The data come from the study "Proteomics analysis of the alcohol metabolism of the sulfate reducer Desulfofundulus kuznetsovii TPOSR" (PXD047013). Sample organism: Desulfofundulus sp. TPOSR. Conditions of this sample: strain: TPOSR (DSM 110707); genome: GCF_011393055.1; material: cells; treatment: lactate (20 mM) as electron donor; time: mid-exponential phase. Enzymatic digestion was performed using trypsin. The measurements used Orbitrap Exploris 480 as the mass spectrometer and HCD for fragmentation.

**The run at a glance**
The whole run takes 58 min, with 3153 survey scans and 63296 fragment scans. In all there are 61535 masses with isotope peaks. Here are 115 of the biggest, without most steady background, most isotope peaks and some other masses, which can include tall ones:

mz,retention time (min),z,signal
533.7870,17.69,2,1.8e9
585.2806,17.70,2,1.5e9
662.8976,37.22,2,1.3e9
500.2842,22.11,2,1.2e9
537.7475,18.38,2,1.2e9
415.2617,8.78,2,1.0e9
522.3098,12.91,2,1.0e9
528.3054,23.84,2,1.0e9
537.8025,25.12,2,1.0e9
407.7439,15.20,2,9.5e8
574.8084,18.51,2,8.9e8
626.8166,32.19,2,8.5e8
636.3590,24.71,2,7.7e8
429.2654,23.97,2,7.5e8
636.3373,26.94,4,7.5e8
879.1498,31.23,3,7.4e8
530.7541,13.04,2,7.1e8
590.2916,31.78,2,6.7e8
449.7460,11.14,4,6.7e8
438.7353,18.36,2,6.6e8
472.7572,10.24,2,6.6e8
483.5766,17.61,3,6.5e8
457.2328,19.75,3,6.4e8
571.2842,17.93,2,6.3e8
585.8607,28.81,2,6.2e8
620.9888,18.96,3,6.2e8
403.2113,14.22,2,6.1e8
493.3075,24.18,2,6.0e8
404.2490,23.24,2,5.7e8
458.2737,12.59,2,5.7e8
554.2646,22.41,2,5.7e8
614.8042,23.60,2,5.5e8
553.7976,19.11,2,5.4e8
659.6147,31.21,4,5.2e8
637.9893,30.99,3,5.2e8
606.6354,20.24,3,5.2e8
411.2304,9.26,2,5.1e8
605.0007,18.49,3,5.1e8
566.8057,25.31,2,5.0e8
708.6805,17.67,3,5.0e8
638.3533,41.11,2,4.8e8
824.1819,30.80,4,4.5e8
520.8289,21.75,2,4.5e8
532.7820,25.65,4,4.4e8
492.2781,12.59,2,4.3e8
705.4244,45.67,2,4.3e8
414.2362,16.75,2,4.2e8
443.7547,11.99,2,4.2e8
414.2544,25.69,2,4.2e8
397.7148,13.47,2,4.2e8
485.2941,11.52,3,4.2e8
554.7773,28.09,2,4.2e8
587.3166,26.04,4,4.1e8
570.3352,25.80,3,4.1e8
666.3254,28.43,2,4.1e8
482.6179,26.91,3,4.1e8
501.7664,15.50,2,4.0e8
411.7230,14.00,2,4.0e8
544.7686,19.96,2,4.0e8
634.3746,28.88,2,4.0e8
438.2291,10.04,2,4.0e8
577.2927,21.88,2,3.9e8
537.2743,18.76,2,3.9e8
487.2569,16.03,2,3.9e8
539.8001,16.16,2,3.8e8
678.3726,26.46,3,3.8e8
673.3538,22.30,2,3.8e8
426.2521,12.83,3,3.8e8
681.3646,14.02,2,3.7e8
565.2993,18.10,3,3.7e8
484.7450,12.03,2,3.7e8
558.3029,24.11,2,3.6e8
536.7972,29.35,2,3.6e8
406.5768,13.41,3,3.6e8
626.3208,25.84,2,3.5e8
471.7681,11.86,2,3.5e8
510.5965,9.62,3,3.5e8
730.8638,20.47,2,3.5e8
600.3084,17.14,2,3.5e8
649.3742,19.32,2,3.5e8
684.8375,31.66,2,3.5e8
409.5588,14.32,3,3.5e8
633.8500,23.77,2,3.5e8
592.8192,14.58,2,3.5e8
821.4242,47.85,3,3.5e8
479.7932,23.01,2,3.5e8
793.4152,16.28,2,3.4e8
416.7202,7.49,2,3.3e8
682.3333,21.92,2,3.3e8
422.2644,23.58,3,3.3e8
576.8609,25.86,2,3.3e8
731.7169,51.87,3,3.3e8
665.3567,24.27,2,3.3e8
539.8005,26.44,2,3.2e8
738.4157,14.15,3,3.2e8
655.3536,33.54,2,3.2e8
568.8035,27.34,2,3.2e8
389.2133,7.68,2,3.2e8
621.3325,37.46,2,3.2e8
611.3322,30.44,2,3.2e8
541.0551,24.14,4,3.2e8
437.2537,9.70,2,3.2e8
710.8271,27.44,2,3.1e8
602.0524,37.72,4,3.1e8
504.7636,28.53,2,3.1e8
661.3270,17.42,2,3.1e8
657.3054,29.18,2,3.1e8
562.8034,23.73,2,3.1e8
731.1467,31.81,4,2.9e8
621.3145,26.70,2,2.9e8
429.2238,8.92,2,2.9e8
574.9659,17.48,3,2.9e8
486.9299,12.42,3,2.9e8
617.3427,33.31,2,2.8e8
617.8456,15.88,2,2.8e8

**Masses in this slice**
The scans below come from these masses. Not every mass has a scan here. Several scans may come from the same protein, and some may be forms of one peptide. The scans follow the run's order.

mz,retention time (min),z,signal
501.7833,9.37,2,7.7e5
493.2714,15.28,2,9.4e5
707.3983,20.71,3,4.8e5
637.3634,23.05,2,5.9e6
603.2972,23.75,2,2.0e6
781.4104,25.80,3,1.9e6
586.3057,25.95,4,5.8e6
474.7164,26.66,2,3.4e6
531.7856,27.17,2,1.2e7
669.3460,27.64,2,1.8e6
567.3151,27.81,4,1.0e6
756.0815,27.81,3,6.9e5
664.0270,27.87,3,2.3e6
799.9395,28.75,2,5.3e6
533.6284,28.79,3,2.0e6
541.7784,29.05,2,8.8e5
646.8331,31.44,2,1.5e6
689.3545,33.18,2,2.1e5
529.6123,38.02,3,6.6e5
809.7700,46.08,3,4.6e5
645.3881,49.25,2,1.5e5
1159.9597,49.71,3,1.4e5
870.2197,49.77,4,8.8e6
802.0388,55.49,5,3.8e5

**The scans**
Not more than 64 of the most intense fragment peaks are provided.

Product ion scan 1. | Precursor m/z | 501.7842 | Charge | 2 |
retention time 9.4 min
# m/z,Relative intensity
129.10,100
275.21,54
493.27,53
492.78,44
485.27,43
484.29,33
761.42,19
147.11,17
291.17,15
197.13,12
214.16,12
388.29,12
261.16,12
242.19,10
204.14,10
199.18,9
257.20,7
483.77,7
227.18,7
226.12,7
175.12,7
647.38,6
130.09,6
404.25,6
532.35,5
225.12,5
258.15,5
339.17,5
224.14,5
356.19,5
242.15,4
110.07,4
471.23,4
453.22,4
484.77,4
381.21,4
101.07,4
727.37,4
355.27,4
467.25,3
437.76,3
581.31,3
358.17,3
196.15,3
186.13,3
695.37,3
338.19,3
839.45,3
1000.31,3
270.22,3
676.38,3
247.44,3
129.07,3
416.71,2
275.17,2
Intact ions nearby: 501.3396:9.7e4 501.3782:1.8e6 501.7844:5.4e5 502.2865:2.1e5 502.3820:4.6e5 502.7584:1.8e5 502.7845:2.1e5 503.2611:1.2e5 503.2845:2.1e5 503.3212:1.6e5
Proposed sequence: QLNDKISGK
ID confidence: 0.99
Protein: Prevent-host-death family protein (SAMN02745219_00748, A0A1M6CT38, Desulfofundulus thermosubterraneus)
Fragment ions: y1 = 147.11 | y2 = 204.14 | y3 = 291.17 | y4 = 404.25 | y5 = 532.35 | y6 = 647.38 | y7 = 761.42 | y7 2+ = 381.21 | y8 2+ = 437.76 | b2 = 242.15 | b3 = 356.19 | b4 = 471.23 | y1-H2O = 129.10 | y1-NH3 = 130.09 | y2-H2O = 186.13 | b2-H2O = 224.14 | b2-NH3 = 225.12 | b3-H2O = 338.19 | b3-NH3 = 339.17 | b4-H2O = 453.22 | b5-H2O = 581.31 | b6-NH3 = 695.37 | b8-NH3 = 839.45 | a1 = 101.07 | a2 = 214.16 | prec-H2O 2+ = 492.78 | prec-NH3 2+ = 493.27 | internal ISG = 258.15 | internal NDK = 358.17

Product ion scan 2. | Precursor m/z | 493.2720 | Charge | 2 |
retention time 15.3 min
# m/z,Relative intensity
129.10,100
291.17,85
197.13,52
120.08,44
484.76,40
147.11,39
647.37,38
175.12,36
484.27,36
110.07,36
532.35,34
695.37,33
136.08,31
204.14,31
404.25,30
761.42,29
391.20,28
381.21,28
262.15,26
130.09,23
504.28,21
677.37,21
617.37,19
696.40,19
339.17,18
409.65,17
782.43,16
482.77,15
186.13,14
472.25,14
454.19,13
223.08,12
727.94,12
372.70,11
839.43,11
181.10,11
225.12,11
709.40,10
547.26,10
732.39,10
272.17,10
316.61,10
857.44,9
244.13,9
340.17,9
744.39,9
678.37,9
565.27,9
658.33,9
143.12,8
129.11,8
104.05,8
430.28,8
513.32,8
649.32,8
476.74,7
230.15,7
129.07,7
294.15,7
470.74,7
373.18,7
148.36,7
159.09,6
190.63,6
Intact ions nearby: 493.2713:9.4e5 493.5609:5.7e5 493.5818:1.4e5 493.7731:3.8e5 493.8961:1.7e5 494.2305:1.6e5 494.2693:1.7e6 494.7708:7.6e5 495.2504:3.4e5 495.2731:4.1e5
Compared with scan 1, the neutral mass is about 17.02 Da lighter. The peaks in common include that scan's y1, y2, y3, y4, y5, y6, y7 and y7 2+. Shifted by that mass: that scan's b2 to 225.12, b3 to 339.17, b4 to 454.19.
Proposed sequence: [-17.0265]-QLNDKISGK
ID confidence: 0.99
Protein: Prevent-host-death family protein (SAMN02745219_00748, A0A1M6CT38, Desulfofundulus thermosubterraneus)
Fragment ions: y1 = 147.11 | y2 = 204.14 | y3 = 291.17 | y4 = 404.25 | y5 = 532.35 | y6 = 647.37 | y7 = 761.42 | y7 2+ = 381.21 | b2 = 225.12 | b3 = 339.17 | b4 = 454.19 | b6 = 695.37 | b8 = 839.43 | y1-H2O = 129.10 | y1-NH3 = 130.09 | y2-H2O = 186.13 | y7-NH3 = 744.39 | y7-NH3 2+ = 372.70 | b6-H2O = 677.37 | a2 = 197.13 | prec-H2O 2+ = 484.27 | prec-NH3 2+ = 484.76 | internal DK = 244.13

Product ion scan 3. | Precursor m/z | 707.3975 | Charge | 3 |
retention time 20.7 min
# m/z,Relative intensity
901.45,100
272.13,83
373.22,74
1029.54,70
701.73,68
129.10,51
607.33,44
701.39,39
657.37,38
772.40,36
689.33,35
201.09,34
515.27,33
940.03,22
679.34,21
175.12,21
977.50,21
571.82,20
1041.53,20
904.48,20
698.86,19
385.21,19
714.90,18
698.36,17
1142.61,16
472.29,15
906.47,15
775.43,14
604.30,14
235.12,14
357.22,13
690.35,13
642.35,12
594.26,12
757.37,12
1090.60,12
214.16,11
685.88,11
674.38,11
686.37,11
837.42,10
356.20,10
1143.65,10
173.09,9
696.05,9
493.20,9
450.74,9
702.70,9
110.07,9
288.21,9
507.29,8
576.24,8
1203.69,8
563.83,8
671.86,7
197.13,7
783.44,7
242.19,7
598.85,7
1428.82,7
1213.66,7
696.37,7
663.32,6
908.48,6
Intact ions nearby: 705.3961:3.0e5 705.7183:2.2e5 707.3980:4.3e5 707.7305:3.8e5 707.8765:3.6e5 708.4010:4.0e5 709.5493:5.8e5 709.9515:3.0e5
Proposed sequence: QIGQKHPQLLAMTKEELR
ID confidence: 0.99
Protein: Prevent-host-death family protein (SAMN02745219_00748, A0A1M6CT38, Desulfofundulus thermosubterraneus)
Fragment ions: y1 = 175.12 | y2 = 288.21 | y5 = 674.38 | y6 = 775.43 | y7 = 906.47 | y8 = 977.50 | y9 = 1090.60 | y10 = 1203.69 | y12 = 1428.82 | y12 2+ = 714.90 | y13 2+ = 783.44 | y16 2+ = 940.03 | b10 = 1143.65 | y5-NH3 = 657.37 | b7-NH3 = 772.40 | b8-NH3 2+ = 450.74 | b9-NH3 2+ = 507.29 | b10-NH3 2+ = 563.83 | b11-H2O 2+ = 598.85 | b16-NH3 2+ = 908.48 | a2 = 214.16 | prec-H2O 3+ = 701.39 | prec-NH3 3+ = 701.73 | immonium H = 110.07

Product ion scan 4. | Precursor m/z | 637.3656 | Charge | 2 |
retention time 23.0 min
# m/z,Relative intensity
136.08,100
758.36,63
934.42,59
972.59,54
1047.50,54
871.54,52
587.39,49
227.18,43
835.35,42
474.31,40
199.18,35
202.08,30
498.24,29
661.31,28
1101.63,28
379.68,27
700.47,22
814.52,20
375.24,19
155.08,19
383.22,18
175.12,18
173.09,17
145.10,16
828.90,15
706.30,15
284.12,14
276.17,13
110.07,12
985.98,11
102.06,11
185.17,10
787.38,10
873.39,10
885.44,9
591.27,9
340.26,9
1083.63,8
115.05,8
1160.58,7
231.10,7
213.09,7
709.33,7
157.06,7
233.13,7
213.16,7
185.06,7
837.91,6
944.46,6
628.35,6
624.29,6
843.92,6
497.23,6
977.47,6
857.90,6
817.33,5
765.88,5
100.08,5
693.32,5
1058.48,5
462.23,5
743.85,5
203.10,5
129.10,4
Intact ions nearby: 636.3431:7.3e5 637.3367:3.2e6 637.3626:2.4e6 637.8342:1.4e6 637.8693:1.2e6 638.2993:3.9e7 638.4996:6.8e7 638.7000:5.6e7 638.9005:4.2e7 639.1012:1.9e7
Proposed sequence: ATETGNLIVVTR
ID confidence: 0.90
Protein: Prevent-host-death family protein (SAMN02745219_00748, A0A1M6CT38, Desulfofundulus thermosubterraneus)
Fragment ions: y1 = 175.12 | y2 = 276.17 | y3 = 375.24 | y4 = 474.31 | y5 = 587.39 | y6 = 700.47 | y7 = 814.52 | y8 = 871.54 | y9 = 972.59 | y10 = 1101.63 | b2 = 173.09 | y10-H2O = 1083.63 | b2-H2O = 155.08 | b3-H2O = 284.12 | a2 = 145.10 | immonium E = 102.06
Looks chimeric with: SNLGLTHHMFGRDHAGVGTYYDPYDAHR (5+), giving b2 = 202.08 | y3 = 383.22 | y4 = 498.24 | y5 = 661.31 | y6 = 758.36 | y7 = 873.39

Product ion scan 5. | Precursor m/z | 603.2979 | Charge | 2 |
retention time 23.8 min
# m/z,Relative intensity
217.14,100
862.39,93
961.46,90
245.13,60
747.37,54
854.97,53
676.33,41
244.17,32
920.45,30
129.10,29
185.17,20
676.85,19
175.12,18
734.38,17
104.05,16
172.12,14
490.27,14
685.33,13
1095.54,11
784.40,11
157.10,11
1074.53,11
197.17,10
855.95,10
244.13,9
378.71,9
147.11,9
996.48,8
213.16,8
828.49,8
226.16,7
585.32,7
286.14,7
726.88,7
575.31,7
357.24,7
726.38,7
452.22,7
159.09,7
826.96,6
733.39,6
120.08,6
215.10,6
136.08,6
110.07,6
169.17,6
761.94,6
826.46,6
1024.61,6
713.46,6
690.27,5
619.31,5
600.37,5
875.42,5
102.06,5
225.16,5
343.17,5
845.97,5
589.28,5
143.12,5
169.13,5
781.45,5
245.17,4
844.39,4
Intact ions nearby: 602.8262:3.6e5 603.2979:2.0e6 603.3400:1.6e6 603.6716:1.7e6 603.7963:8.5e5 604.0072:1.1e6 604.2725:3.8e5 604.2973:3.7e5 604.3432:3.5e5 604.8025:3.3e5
Proposed sequence: MLVDAGESLDR
ID confidence: 0.99
Protein: Integrase/recombinase XerC (SAMN02745219_03025, A0A1M6L0W6, Desulfofundulus thermosubterraneus)
Fragment ions: y1 = 175.12 | y4 = 490.27 | y5 = 619.31 | y6 = 676.33 | y7 = 747.37 | y8 = 862.39 | y9 = 961.46 | b2 = 245.13 | a2 = 217.14 | internal LV-CO = 185.17 | internal LV = 213.16 | internal VD = 215.10 | internal VDA = 286.14 | immonium E = 102.06 | immonium M = 104.05

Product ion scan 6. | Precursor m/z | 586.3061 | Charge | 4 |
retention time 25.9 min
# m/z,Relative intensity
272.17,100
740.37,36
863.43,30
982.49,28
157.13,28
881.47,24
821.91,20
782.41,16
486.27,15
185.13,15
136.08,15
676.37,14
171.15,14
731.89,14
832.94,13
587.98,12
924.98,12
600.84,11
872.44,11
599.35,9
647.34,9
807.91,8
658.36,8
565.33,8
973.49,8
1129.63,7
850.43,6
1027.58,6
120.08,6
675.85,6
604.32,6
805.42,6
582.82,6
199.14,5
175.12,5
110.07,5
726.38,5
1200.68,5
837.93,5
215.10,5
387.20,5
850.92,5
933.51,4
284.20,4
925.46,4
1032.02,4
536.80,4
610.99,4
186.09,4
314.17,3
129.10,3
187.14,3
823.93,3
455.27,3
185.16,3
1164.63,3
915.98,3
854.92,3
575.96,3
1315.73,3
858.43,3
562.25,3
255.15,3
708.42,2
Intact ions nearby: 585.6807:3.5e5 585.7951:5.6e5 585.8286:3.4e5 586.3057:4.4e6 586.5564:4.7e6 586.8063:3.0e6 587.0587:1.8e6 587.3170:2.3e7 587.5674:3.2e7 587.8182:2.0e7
Proposed sequence: GQLRPVGFTAHEGEYTIVDPR
ID confidence: 0.99
Protein: Radical SAM superfamily enzyme YgiQ, UPF0313 family (SAMN02745219_03348, A0A1M6M6W0, Desulfofundulus thermosubterraneus)
Fragment ions: y1 = 175.12 | y2 = 272.17 | y3 = 387.20 | y4 = 486.27 | y5 = 599.35 | b2 = 186.09 | b4 = 455.27 | b7 = 708.42 | b10 = 1027.58 | b11 = 1164.63 | b11 2+ = 582.82 | b12 2+ = 647.34 | b13 2+ = 675.85 | b14 2+ = 740.37 | b15 2+ = 821.91 | y2-NH3 = 255.15 | b16-H2O 2+ = 863.43 | internal VD = 215.10 | immonium H = 110.07 | immonium F = 120.08 | immonium Y = 136.08

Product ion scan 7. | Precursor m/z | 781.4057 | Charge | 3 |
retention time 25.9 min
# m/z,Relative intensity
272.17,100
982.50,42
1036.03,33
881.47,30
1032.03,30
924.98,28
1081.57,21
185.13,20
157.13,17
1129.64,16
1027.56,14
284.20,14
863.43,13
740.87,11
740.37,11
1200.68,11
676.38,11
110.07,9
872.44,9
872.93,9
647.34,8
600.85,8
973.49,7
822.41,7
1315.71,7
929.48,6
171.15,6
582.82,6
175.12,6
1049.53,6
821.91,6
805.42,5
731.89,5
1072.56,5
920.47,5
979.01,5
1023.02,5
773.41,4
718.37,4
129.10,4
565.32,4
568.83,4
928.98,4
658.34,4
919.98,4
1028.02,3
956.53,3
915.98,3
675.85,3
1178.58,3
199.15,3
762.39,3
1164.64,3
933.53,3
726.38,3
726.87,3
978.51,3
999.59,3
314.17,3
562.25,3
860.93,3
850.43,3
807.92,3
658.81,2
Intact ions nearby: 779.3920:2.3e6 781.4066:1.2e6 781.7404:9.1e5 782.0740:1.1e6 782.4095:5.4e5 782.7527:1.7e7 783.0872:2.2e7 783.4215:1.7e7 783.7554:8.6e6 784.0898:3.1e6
The same neutral mass as scan 6, at another charge and at about the same time. The peaks in common include scan 6's b11, b11 2+, b12 2+, b13 2+, b14 2+, b15 2+, y1 and y2.
Proposed sequence: GQLRPVGFTAHEGEYTIVDPR
ID confidence: 0.99
Protein: Radical SAM superfamily enzyme YgiQ, UPF0313 family (SAMN02745219_03348, A0A1M6M6W0, Desulfofundulus thermosubterraneus)
Fragment ions: y1 = 175.12 | y2 = 272.17 | y9 = 1049.53 | y10 = 1178.58 | y20 3+ = 762.39 | b9 = 956.53 | b10 = 1027.56 | b11 = 1164.64 | b11 2+ = 582.82 | b12 2+ = 647.34 | b13 2+ = 675.85 | b14 2+ = 740.37 | b15 2+ = 821.91 | b16 2+ = 872.44 | b17 2+ = 928.98 | b18 2+ = 978.51 | b19 2+ = 1036.03 | b16-H2O 2+ = 863.43 | b17-H2O 2+ = 919.98 | b17-NH3 2+ = 920.47 | a10 = 999.59 | immonium H = 110.07 | b14 2+ isotope = 740.87 | b15 2+ isotope = 822.41 | b17 2+ isotope = 929.48 | b18 2+ isotope = 979.01

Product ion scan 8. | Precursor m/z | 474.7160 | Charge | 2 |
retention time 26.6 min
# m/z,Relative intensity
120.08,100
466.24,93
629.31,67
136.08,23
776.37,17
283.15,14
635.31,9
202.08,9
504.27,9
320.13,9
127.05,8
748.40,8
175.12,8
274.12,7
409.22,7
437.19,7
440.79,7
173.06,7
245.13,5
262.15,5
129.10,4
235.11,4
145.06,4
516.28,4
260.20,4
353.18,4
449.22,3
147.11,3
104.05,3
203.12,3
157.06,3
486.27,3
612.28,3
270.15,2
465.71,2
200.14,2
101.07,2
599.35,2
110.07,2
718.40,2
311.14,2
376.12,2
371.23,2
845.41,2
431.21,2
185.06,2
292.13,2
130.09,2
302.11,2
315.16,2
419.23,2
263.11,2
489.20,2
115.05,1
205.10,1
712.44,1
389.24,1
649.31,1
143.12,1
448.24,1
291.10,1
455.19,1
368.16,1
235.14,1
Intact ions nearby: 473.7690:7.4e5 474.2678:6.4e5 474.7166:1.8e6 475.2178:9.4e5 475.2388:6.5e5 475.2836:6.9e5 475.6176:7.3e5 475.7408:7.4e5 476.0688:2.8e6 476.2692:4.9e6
Proposed sequence: GDFYGFSR
ID confidence: 0.99
Protein: Prevent-host-death family protein (SAMN02745219_00748, A0A1M6CT38, Desulfofundulus thermosubterraneus)
Fragment ions: y1 = 175.12 | y2 = 262.15 | y3 = 409.22 | y4 = 466.24 | y5 = 629.31 | y6 = 776.37 | b2 = 173.06 | b3 = 320.13 | y2-NH3 = 245.13 | y4-H2O = 448.24 | y4-NH3 = 449.22 | y5-NH3 = 612.28 | b3-H2O = 302.11 | a2 = 145.06 | a3 = 292.13 | prec-H2O 2+ = 465.71 | internal GF = 205.10 | internal FS = 235.11 | internal DF = 263.11 | internal FY-CO = 283.15 | internal FY = 311.14 | internal FYG = 368.16 | internal YGFS = 455.19 | immonium F = 120.08 | immonium Y = 136.08
Looks chimeric with: SNLMDELK (2+), giving y1 = 147.11 | b2 = 202.08 | y2 = 260.20 | y3 = 389.24 | y4 = 504.27 | y5 = 635.31 | y6 = 748.40

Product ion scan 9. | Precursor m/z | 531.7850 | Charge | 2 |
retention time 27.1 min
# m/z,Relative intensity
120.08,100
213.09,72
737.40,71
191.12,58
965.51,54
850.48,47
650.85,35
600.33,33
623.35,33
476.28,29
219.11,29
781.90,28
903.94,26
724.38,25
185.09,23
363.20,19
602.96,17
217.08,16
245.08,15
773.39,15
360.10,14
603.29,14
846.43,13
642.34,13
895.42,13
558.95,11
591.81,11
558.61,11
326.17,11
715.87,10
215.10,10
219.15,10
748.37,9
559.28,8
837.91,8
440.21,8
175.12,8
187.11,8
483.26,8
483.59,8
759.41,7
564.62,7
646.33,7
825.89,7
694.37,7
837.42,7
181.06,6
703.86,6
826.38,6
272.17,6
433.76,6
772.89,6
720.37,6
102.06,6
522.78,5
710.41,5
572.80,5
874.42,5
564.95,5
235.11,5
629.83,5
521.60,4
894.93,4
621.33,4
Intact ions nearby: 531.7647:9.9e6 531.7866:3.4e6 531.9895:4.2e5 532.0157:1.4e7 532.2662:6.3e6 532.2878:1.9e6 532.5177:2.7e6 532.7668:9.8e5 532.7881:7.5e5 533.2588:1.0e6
Proposed sequence: PDINFISTR
ID confidence: 0.99
Protein: Prevent-host-death family protein (SAMN02745219_00748, A0A1M6CT38, Desulfofundulus thermosubterraneus)
Fragment ions: y1 = 175.12 | y3 = 363.20 | y4 = 476.28 | y5 = 623.35 | y6 = 737.40 | y7 = 850.48 | y8 = 965.51 | y8 2+ = 483.26 | b2 = 213.09 | b3 = 326.17 | b4 = 440.21 | y6-NH3 = 720.37 | a2 = 185.09 | prec-H2O 2+ = 522.78 | immonium F = 120.08

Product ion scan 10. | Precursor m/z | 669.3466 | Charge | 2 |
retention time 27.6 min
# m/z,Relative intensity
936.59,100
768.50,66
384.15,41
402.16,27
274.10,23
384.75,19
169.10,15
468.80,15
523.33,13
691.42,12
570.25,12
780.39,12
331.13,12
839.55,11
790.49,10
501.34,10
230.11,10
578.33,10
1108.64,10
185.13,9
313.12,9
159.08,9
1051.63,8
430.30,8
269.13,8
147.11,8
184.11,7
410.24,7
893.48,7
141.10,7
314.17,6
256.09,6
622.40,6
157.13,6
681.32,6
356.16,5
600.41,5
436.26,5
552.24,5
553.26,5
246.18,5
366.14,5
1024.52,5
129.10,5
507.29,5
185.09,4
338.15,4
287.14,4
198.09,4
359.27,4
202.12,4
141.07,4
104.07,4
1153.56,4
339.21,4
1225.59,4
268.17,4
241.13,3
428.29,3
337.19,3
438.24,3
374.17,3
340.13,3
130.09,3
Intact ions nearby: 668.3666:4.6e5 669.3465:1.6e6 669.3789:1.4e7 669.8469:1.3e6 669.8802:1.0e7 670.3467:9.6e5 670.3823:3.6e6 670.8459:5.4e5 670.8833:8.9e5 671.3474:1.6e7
Proposed sequence: LAEMLVQDYGAK
ID confidence: 0.90
Protein: Polymerase beta nucleotidyltransferase domain-containing protein (SAMN02745219_00738, A0A1M6CSD9, Desulfofundulus thermosubterraneus)
Fragment ions: y1 = 147.11 | y4 = 438.24 | y5 = 553.26 | y6 = 681.32 | y7 = 780.39 | y8 = 893.48 | y9 = 1024.52 | y10 = 1153.56 | b2 = 185.13 | b3 = 314.17 | y1-H2O = 129.10 | y1-NH3 = 130.09 | a2 = 157.13

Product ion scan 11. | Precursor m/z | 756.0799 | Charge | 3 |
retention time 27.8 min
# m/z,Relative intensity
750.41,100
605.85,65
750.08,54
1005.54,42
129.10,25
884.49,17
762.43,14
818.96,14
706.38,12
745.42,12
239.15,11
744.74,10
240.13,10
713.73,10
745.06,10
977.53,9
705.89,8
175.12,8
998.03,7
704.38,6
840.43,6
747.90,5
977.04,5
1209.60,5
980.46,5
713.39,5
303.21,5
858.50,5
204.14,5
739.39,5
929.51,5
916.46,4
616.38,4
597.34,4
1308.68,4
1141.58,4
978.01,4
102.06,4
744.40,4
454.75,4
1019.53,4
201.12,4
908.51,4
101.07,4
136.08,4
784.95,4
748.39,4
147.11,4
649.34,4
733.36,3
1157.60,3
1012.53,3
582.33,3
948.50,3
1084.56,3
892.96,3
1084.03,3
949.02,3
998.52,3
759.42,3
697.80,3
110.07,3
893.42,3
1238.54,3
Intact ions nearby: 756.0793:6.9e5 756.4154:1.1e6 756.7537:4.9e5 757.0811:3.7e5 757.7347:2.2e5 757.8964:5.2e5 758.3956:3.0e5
Proposed sequence: QKGGQMLILRPQPDVAEVMR
ID confidence: 0.99
Protein: Anti-sigma factor antagonist (SAMN02745219_03303, A0A1M6M1U2, Desulfofundulus thermosubterraneus)
Fragment ions: y1 = 175.12 | y6 = 704.38 | y8 = 916.46 | y10 = 1141.58 | y11 2+ = 649.34 | y12 2+ = 705.89 | y13 2+ = 762.43 | y14 2+ = 818.96 | y15 2+ = 884.49 | y16 2+ = 948.50 | y17 2+ = 977.04 | y18 2+ = 1005.54 | b2-H2O = 239.15 | b2-NH3 = 240.13 | a1 = 101.07 | prec-H2O 3+ = 750.08 | prec-NH3 3+ = 750.41 | immonium E = 102.06 | y17 2+ isotope = 977.53

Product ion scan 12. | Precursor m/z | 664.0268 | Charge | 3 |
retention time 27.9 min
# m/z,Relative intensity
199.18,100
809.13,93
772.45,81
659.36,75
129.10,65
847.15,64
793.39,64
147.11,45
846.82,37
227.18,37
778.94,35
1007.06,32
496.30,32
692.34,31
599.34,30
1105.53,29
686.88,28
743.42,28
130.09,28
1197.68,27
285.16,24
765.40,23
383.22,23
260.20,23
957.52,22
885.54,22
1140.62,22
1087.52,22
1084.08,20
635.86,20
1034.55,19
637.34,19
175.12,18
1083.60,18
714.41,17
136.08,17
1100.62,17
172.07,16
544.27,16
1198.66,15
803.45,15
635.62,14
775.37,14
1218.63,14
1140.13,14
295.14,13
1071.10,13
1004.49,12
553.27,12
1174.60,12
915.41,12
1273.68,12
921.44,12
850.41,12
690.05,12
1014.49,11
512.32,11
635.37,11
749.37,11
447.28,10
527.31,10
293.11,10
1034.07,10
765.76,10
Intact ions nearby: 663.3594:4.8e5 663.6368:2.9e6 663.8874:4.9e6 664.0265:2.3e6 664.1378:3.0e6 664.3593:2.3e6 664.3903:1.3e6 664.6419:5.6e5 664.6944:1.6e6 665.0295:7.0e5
Proposed sequence: SRGVYETPGGTILYLAHR
ID confidence: 0.99
Protein: Argininosuccinate synthase (argG, A0A1M6J1U4, Desulfofundulus thermosubterraneus)
Fragment ions: y1 = 175.12 | y3 = 383.22 | y4 = 496.30 | y5 = 659.36 | y6 = 772.45 | y7 = 885.54 | y10 = 1100.62 | y11 = 1197.68 | y11 2+ = 599.34 | b6 = 692.34 | b7 = 793.39 | b10 = 1004.49 | b11 = 1105.53 | b11 2+ = 553.27 | y10-NH3 = 1083.60 | b7-H2O = 775.37 | b11-H2O = 1087.52 | b11-H2O 2+ = 544.27 | immonium Y = 136.08

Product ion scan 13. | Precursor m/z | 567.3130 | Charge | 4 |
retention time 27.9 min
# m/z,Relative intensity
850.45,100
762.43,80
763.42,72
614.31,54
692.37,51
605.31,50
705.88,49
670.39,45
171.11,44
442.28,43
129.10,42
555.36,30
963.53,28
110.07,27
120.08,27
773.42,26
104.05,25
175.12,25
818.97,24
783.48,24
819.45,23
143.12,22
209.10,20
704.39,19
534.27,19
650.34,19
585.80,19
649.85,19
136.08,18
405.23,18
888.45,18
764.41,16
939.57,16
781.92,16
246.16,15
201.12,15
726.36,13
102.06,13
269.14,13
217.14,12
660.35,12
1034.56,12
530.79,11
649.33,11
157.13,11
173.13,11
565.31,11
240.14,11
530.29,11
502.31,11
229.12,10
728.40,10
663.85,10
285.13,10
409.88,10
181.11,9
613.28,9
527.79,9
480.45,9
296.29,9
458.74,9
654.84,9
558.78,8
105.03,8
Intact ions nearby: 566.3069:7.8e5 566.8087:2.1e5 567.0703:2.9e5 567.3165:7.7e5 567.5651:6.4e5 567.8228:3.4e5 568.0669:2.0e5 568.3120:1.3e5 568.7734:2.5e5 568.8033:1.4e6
The same neutral mass as scan 11, in a different charge state and at about the same time. Shared peaks include scan 11's y1, y6, y11 2+, y12 2+, y13 2+ and y14 2+.
Proposed sequence: QKGGQMLILRPQPDVAEVMR
ID confidence: 0.99
Protein: Anti-sigma factor antagonist (SAMN02745219_03303, A0A1M6M1U2, Desulfofundulus thermosubterraneus)
Fragment ions: y1 = 175.12 | y3 = 405.23 | y4 = 534.27 | y5 = 605.31 | y6 = 704.39 | y8 2+ = 458.74 | y11 2+ = 649.33 | y12 2+ = 705.88 | y13 2+ = 762.43 | y14 2+ = 818.97 | b14 2+ = 781.92 | b2-NH3 = 240.14 | b6-NH3 = 613.28 | b7-NH3 = 726.36 | b14-NH3 2+ = 773.42 | immonium E = 102.06 | immonium M = 104.05

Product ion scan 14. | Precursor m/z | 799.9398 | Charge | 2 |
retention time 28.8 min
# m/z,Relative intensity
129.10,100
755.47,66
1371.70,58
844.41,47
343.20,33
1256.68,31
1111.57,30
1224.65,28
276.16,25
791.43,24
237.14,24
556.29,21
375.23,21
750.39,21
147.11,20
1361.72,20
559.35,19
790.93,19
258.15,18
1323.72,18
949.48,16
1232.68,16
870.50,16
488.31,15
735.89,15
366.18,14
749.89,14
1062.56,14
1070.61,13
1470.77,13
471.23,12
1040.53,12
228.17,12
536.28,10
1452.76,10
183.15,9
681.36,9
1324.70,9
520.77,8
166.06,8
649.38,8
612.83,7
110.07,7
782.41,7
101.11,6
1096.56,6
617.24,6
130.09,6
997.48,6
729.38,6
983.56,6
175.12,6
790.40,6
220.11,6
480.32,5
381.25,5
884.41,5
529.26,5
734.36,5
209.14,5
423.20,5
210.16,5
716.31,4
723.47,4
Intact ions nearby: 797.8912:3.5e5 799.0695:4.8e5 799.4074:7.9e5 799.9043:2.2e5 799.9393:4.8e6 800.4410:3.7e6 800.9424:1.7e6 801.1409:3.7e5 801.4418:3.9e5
Proposed sequence: KVN[+0.9840]GESLDPVALVEK
ID confidence: 0.99
Protein: Argininosuccinate synthase (argG, A0A1M6J1U4, Desulfofundulus thermosubterraneus)
Fragment ions: y1 = 147.11 | y2 = 276.16 | y3 = 375.23 | y4 = 488.31 | y5 = 559.35 | y7 = 755.47 | y8 = 870.50 | y10 = 1070.61 | y12 = 1256.68 | y13 = 1371.70 | y14 = 1470.77 | y14 2+ = 735.89 | b2 = 228.17 | b3 = 343.20 | b5 = 529.26 | b7 = 729.38 | b8 = 844.41 | b9 2+ = 471.23 | b10 = 1040.53 | b10 2+ = 520.77 | b11 = 1111.57 | b11 2+ = 556.29 | b12 = 1224.65 | b12 2+ = 612.83 | b13 = 1323.72 | b14 = 1452.76 | y1-H2O = 129.10 | y1-NH3 = 130.09 | y2-H2O = 258.15 | b2-H2O = 210.16 | a1 = 101.11 | prec-H2O 2+ = 790.93 | prec-NH3 2+ = 791.43 | internal PVAL = 381.25 | internal PVALV = 480.32

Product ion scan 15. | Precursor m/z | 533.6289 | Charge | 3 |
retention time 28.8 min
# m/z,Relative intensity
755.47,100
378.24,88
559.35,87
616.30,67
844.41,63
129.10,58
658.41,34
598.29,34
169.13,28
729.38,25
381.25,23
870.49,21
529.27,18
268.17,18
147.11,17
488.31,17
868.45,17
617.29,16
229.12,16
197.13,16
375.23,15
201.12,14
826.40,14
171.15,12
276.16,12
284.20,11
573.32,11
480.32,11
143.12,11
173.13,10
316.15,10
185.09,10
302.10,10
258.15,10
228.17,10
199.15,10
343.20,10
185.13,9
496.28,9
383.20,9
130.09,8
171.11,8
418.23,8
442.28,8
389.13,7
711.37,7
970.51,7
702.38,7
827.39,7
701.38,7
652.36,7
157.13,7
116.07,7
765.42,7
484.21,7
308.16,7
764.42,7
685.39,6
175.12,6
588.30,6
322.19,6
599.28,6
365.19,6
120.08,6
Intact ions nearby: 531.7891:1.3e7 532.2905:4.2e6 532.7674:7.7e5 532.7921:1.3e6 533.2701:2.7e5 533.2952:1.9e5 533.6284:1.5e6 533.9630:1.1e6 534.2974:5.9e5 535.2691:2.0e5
Same neutral mass as scan 14, in a different charge state and at about the same time. Recurring here: scan 14's b8, y1, y2, y3, y4, y5, y7 and y8.
Proposed sequence: KVN[+0.9840]GESLDPVALVEK
ID confidence: 0.98
Protein: Argininosuccinate synthase (argG, A0A1M6J1U4, Desulfofundulus thermosubterraneus)
Fragment ions: y1 = 147.11 | y2 = 276.16 | y3 = 375.23 | y4 = 488.31 | y5 = 559.35 | y6 = 658.41 | y7 = 755.47 | y7 2+ = 378.24 | y8 = 870.49 | b2 = 228.17 | b3 = 343.20 | b5 = 529.27 | b6 = 616.30 | b7 = 729.38 | b8 = 844.41 | y1-H2O = 129.10 | y1-NH3 = 130.09 | y2-H2O = 258.15 | b4-NH3 = 383.20 | b6-H2O = 598.29 | b7-H2O = 711.37 | b8-H2O = 826.40 | b8-NH3 = 827.39 | a6 = 588.30 | a7 = 701.38 | internal VA-CO = 143.12 | internal AL-CO = 157.13 | internal PV-CO = 169.13 | internal VA = 171.11 | internal SL-CO = 173.13 | internal AL = 185.13 | internal PV = 197.13 | internal SL = 201.12 | internal LD = 229.12 | internal PVA = 268.17 | internal VAL = 284.20 | internal N[+0.9840]GE = 302.10 | internal SLD = 316.15 | internal PVAL = 381.25 | internal N[+0.9840]GES = 389.13 | internal PVALV = 480.32

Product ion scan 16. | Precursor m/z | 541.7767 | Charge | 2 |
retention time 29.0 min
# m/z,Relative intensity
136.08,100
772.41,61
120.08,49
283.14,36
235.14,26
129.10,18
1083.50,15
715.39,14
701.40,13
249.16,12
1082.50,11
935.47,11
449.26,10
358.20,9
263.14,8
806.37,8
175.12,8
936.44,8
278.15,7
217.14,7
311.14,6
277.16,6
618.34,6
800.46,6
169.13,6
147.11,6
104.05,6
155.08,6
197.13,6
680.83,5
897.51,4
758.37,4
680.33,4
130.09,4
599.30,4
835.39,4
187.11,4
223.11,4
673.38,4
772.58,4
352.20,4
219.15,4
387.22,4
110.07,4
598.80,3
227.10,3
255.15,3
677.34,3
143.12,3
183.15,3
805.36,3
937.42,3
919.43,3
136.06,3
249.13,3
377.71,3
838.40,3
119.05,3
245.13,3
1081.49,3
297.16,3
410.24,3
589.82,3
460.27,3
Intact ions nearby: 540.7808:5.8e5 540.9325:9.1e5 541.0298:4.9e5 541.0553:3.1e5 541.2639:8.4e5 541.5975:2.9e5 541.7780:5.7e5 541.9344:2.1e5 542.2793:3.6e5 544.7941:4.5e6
Proposed sequence: FYGPGTVWR
ID confidence: 0.99
Protein: Radical SAM superfamily enzyme YgiQ, UPF0313 family (SAMN02745219_03348, A0A1M6M6W0, Desulfofundulus thermosubterraneus)
Fragment ions: y1 = 175.12 | y3 = 460.27 | y5 = 618.34 | y6 = 715.39 | y6 2+ = 358.20 | y7 = 772.41 | y8 = 935.47 | b2 = 311.14 | y7-H2O 2+ = 377.71 | a2 = 283.14 | internal GP = 155.08 | immonium F = 120.08 | immonium Y = 136.08

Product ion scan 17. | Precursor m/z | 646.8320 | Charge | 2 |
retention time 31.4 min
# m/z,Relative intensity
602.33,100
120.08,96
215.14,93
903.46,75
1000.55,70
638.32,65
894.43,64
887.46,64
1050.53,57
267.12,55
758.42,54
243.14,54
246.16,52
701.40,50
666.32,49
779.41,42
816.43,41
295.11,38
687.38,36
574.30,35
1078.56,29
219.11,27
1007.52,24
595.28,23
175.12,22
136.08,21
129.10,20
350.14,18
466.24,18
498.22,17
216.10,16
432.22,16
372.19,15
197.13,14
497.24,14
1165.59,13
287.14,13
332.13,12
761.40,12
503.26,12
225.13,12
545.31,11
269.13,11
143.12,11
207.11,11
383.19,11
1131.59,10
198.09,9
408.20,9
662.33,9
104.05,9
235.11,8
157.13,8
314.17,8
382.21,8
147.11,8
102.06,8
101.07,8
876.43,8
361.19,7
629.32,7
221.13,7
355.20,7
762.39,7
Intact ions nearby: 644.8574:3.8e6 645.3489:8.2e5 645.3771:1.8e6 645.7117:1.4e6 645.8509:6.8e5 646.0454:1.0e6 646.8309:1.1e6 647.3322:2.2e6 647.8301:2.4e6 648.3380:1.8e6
Proposed sequence: ELFSDVGLADAR
ID confidence: 0.99
Protein: Demethylmenaquinone methyltransferase (menG, A0A1M6J6A7, Desulfofundulus thermosubterraneus)
Fragment ions: y1 = 175.12 | y2 = 246.16 | y3 = 361.19 | y4 = 432.22 | y5 = 545.31 | y6 = 602.33 | y7 = 701.40 | y8 = 816.43 | y9 = 903.46 | y10 = 1050.53 | b2 = 243.14 | b2-H2O = 225.13 | b3-H2O = 372.19 | a1 = 102.06 | a2 = 215.14 | prec-NH3 2+ = 638.32 | internal FS-CO = 207.11 | internal FS = 235.11 | internal FSD-H2O = 332.13 | internal FSD = 350.14 | immonium F = 120.08

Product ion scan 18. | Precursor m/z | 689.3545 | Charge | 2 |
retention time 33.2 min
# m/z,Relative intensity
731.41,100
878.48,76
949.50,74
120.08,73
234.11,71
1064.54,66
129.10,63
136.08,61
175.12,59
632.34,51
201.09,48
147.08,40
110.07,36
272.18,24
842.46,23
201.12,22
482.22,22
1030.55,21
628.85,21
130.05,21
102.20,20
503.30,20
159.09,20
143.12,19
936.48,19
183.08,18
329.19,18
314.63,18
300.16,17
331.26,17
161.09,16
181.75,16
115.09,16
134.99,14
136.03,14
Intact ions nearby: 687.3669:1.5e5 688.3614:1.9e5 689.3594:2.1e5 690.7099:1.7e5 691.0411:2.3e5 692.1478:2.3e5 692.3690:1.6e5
Proposed sequence: EALDAFVEVTQR
ID confidence: 0.99
Protein: Argininosuccinate synthase (argG, A0A1M6J1U4, Desulfofundulus thermosubterraneus)
Fragment ions: y1 = 175.12 | y4 = 503.30 | y5 = 632.34 | y6 = 731.41 | y7 = 878.48 | y9 = 1064.54 | b2 = 201.09 | b2-H2O = 183.08 | b5-H2O = 482.22 | internal VT = 201.12 | internal ALD = 300.16 | internal VTQ = 329.19 | immonium F = 120.08

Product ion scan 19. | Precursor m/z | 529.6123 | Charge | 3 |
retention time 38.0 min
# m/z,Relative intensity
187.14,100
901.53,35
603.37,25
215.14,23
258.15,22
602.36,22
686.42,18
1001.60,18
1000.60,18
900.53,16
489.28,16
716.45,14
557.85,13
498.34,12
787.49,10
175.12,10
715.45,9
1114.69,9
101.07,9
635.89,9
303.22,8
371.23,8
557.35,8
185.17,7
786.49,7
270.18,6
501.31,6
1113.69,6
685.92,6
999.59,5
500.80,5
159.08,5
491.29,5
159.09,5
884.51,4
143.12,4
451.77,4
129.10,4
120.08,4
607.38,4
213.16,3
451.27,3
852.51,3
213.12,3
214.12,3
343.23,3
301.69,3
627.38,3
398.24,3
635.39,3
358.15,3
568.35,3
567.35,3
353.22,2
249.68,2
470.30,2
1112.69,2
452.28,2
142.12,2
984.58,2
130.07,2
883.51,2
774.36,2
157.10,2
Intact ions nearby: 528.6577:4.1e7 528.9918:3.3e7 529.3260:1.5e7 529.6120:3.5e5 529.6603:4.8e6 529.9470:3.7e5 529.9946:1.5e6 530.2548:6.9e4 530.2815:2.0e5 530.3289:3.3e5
Proposed sequence: GHYPTFAWEPLLR
ID confidence: 0.70
Protein: Radical SAM superfamily enzyme YgiQ, UPF0313 family (SAMN02745219_03348, A0A1M6M6W0, Desulfofundulus thermosubterraneus), if the peptide is right
Fragment ions: y1 = 175.12 | y4 = 498.34 | y4 2+ = 249.68 | y5 = 627.38 | y7 = 884.51 | b3 = 358.15 | b7 = 774.36 | immonium F = 120.08 | immonium W = 159.09

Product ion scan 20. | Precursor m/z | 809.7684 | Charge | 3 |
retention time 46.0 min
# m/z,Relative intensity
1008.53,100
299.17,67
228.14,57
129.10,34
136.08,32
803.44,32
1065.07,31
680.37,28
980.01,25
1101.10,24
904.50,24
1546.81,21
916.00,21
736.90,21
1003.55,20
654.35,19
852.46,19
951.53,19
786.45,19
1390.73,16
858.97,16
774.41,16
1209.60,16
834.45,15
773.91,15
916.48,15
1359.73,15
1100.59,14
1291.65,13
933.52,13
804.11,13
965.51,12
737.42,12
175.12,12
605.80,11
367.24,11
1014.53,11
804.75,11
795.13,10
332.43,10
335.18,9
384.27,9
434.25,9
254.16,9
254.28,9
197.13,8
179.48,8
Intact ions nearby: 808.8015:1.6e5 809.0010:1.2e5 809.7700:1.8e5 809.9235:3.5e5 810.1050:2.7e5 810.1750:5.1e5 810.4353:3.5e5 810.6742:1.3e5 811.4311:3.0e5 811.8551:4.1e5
Proposed sequence: LNALGGANGIGVVDMVENRLVGMK
ID confidence: 0.90
Protein: Argininosuccinate synthase (argG, A0A1M6J1U4, Desulfofundulus thermosubterraneus)
Fragment ions: y3 = 335.18 | y4 = 434.25 | y12 = 1390.73 | y14 = 1546.81 | y14 2+ = 773.91 | y16 2+ = 858.97 | y19 2+ = 980.01 | y20 2+ = 1008.53 | y21 2+ = 1065.07 | y22 2+ = 1100.59 | b2 = 228.14 | b3 = 299.17 | y1-H2O = 129.10 | y14 2+ isotope = 774.41 | y22 2+ isotope = 1101.10

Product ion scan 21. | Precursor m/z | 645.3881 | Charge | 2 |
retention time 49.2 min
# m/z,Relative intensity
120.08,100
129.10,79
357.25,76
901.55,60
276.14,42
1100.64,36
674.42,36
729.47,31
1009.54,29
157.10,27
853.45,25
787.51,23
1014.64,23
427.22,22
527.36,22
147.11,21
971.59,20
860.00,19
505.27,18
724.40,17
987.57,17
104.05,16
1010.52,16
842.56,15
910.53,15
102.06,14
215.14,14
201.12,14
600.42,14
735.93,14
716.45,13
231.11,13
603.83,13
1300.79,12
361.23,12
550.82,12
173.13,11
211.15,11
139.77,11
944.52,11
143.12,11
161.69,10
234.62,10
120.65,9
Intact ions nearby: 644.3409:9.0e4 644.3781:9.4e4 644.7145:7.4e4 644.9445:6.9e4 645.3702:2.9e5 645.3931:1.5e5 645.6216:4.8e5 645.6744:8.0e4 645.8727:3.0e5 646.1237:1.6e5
Proposed sequence: AGFINLFGLPLK
ID confidence: 0.99
Protein: Argininosuccinate synthase (argG, A0A1M6J1U4, Desulfofundulus thermosubterraneus)
Fragment ions: y1 = 147.11 | y3 = 357.25 | y5 = 527.36 | y6 = 674.42 | y7 = 787.51 | y8 = 901.55 | y9 = 1014.64 | b3 = 276.14 | y1-H2O = 129.10 | immonium F = 120.08

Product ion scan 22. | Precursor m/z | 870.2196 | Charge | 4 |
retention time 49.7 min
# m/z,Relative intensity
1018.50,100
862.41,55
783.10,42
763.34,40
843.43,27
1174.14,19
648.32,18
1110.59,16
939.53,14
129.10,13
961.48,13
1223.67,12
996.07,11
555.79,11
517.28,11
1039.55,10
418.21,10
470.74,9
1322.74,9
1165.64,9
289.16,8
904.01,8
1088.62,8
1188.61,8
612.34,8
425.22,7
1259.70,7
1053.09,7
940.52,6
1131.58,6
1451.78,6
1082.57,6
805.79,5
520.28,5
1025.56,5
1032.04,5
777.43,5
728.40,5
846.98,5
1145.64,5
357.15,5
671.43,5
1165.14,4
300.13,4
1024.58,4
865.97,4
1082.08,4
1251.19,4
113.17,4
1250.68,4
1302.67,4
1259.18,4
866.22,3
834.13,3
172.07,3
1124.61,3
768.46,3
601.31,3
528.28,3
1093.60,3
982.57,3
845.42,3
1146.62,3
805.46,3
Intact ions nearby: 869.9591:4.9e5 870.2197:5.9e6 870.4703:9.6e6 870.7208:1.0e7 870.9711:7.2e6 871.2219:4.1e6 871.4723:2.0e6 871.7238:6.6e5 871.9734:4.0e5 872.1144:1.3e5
Proposed sequence: KVNGESLDPVALVEKLNALGGANGIGVVDMVENR
ID confidence: 0.99
Protein: Argininosuccinate synthase (argG, A0A1M6J1U4, Desulfofundulus thermosubterraneus)
Fragment ions: y2 = 289.16 | y3 = 418.21 | y4 = 517.28 | y5 = 648.32 | y6 = 763.34 | y7 = 862.41 | y8 = 961.48 | y9 = 1018.50 | y10 = 1131.58 | y11 = 1188.61 | b5 = 528.28 | b7 = 728.40 | b8 = 843.43 | b9 2+ = 470.74 | b10 = 1039.55 | b10 2+ = 520.28 | b11 = 1110.59 | b11 2+ = 555.79 | b12 = 1223.67 | b12 2+ = 612.34 | b13 = 1322.74 | b14 = 1451.78 | b16 2+ = 846.98 | b17 2+ = 904.01 | b18 2+ = 939.53 | b19 2+ = 996.07 | b20 2+ = 1024.58 | b21 2+ = 1053.09 | b22 2+ = 1088.62 | b23 2+ = 1145.64 | b24 2+ = 1174.14 | b24 3+ = 783.10 | b26 2+ = 1259.18 | b24-H2O 2+ = 1165.14 | b24-NH3 2+ = 1165.64 | b26-NH3 2+ = 1250.68 | prec-NH3 4+ = 865.97 | internal NG = 172.07 | internal GGAN = 300.13 | prec-NH3 4+ isotope = 866.22 | b26 2+ isotope = 1259.70

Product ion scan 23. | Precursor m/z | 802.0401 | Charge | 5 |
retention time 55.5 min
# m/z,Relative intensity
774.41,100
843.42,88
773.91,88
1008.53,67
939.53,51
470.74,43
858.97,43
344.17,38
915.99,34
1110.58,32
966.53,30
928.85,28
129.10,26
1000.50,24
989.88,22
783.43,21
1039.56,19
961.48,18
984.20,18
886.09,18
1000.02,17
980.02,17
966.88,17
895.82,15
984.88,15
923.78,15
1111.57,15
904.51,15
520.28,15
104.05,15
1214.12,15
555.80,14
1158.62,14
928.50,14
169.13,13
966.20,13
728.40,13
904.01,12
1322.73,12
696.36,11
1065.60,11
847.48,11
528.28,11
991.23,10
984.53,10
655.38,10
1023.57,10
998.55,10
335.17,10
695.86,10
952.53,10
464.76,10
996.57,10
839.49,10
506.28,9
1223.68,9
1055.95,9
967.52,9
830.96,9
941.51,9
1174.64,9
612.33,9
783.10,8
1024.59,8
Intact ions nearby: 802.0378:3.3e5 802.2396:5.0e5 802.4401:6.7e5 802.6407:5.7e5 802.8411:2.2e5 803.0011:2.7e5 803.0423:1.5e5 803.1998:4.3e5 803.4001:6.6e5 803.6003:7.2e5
Against scan 22, this peptide measures about 528.31 Da heavier. Recurring here: that scan's b11 2+, b12, b12 2+, b13, b17 2+, b18 2+, b20 2+ and b24 3+.
Proposed sequence: KVNGESLDPVALVEKLNALGGANGIGVVDMVENRLVGMK
ID confidence: 0.99
Protein: Argininosuccinate synthase (argG, A0A1M6J1U4, Desulfofundulus thermosubterraneus)
Fragment ions: y3 = 335.17 | y12 2+ = 695.86 | y14 2+ = 773.91 | y16 2+ = 858.97 | y17 2+ = 915.99 | y19 2+ = 980.02 | y20 2+ = 1008.53 | y27 3+ = 928.50 | y28 3+ = 966.20 | y29 3+ = 989.88 | b5 = 528.28 | b7 = 728.40 | b8 = 843.42 | b9 2+ = 470.74 | b10 = 1039.56 | b10 2+ = 520.28 | b11 = 1110.58 | b11 2+ = 555.80 | b12 = 1223.68 | b12 2+ = 612.33 | b13 = 1322.73 | b17 2+ = 904.01 | b18 2+ = 939.53 | b20 2+ = 1024.59 | b24 3+ = 783.10 | y1-H2O = 129.10 | y8-H2O 2+ = 464.76 | y10-H2O = 1158.62 | y20-NH3 2+ = 1000.02 | immonium M = 104.05 | y12 2+ isotope = 696.36 | y14 2+ isotope = 774.41 | b24 3+ isotope = 783.43 | b17 2+ isotope = 904.51 | y28 3+ isotope = 966.53

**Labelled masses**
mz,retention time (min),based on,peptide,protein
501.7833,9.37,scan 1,QLNDKISGK,Prevent-host-death family protein (A0A1M6CT38)
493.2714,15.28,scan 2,[-17.0265]-QLNDKISGK,Prevent-host-death family protein (A0A1M6CT38)
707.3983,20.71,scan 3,QIGQKHPQLLAMTKEELR,Prevent-host-death family protein (A0A1M6CT38)
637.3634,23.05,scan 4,ATETGNLIVVTR,Prevent-host-death family protein (A0A1M6CT38)
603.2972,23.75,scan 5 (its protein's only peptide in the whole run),MLVDAGESLDR,Integrase/recombinase XerC (A0A1M6L0W6) (rests on one peptide)
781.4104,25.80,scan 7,GQLRPVGFTAHEGEYTIVDPR,"Radical SAM superfamily enzyme YgiQ, UPF0313 family (A0A1M6M6W0)"
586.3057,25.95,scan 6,GQLRPVGFTAHEGEYTIVDPR,"Radical SAM superfamily enzyme YgiQ, UPF0313 family (A0A1M6M6W0)"
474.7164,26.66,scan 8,GDFYGFSR,Prevent-host-death family protein (A0A1M6CT38)
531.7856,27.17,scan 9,PDINFISTR,Prevent-host-death family protein (A0A1M6CT38)
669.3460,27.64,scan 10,LAEMLVQDYGAK,Polymerase beta nucleotidyltransferase domain-containing protein (A0A1M6CSD9)
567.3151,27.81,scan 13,QKGGQMLILRPQPDVAEVMR,Anti-sigma factor antagonist (A0A1M6M1U2)
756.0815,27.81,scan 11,QKGGQMLILRPQPDVAEVMR,Anti-sigma factor antagonist (A0A1M6M1U2)
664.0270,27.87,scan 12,SRGVYETPGGTILYLAHR,argG
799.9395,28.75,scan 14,KVN[+0.9840]GESLDPVALVEK,argG
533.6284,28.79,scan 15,KVN[+0.9840]GESLDPVALVEK,argG
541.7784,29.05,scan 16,FYGPGTVWR,"Radical SAM superfamily enzyme YgiQ, UPF0313 family (A0A1M6M6W0)"
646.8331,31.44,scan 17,ELFSDVGLADAR,menG
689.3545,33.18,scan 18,EALDAFVEVTQR,argG
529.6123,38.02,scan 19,GHYPTFAWEPLLR (uncertain),"Radical SAM superfamily enzyme YgiQ, UPF0313 family (A0A1M6M6W0), if the peptide is right"
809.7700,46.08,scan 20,LNALGGANGIGVVDMVENRLVGMK,argG
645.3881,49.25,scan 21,AGFINLFGLPLK,argG
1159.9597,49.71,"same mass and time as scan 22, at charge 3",KVNGESLDPVALVEKLNALGGANGIGVVDMVENR,argG
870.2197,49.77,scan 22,KVNGESLDPVALVEKLNALGGANGIGVVDMVENR,argG
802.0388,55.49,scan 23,KVNGESLDPVALVEKLNALGGANGIGVVDMVENRLVGMK,argG

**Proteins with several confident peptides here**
- Scans 1, 2, 3, 4, 8 and 9: 5 peptides of Prevent-host-death family protein (SAMN02745219_00748, A0A1M6CT38, Desulfofundulus thermosubterraneus). These scans cover residues 2-10, 22-33, 65-91 and 107-114 of its 114 residues.
- Scans 6, 7 and 16: 2 peptides of Radical SAM superfamily enzyme YgiQ, UPF0313 family (SAMN02745219_03348, A0A1M6M6W0, Desulfofundulus thermosubterraneus). These scans cover residues 217-225 and 404-424 of its 533 residues. Scan 19 may belong here too.
- Scans 12, 14, 15, 18, 20, 21, 22 and 23: 7 peptides of Argininosuccinate synthase (argG, A0A1M6J1U4, Desulfofundulus thermosubterraneus). These scans cover residues 228-284, 321-332 and 378-389 of its 403 residues.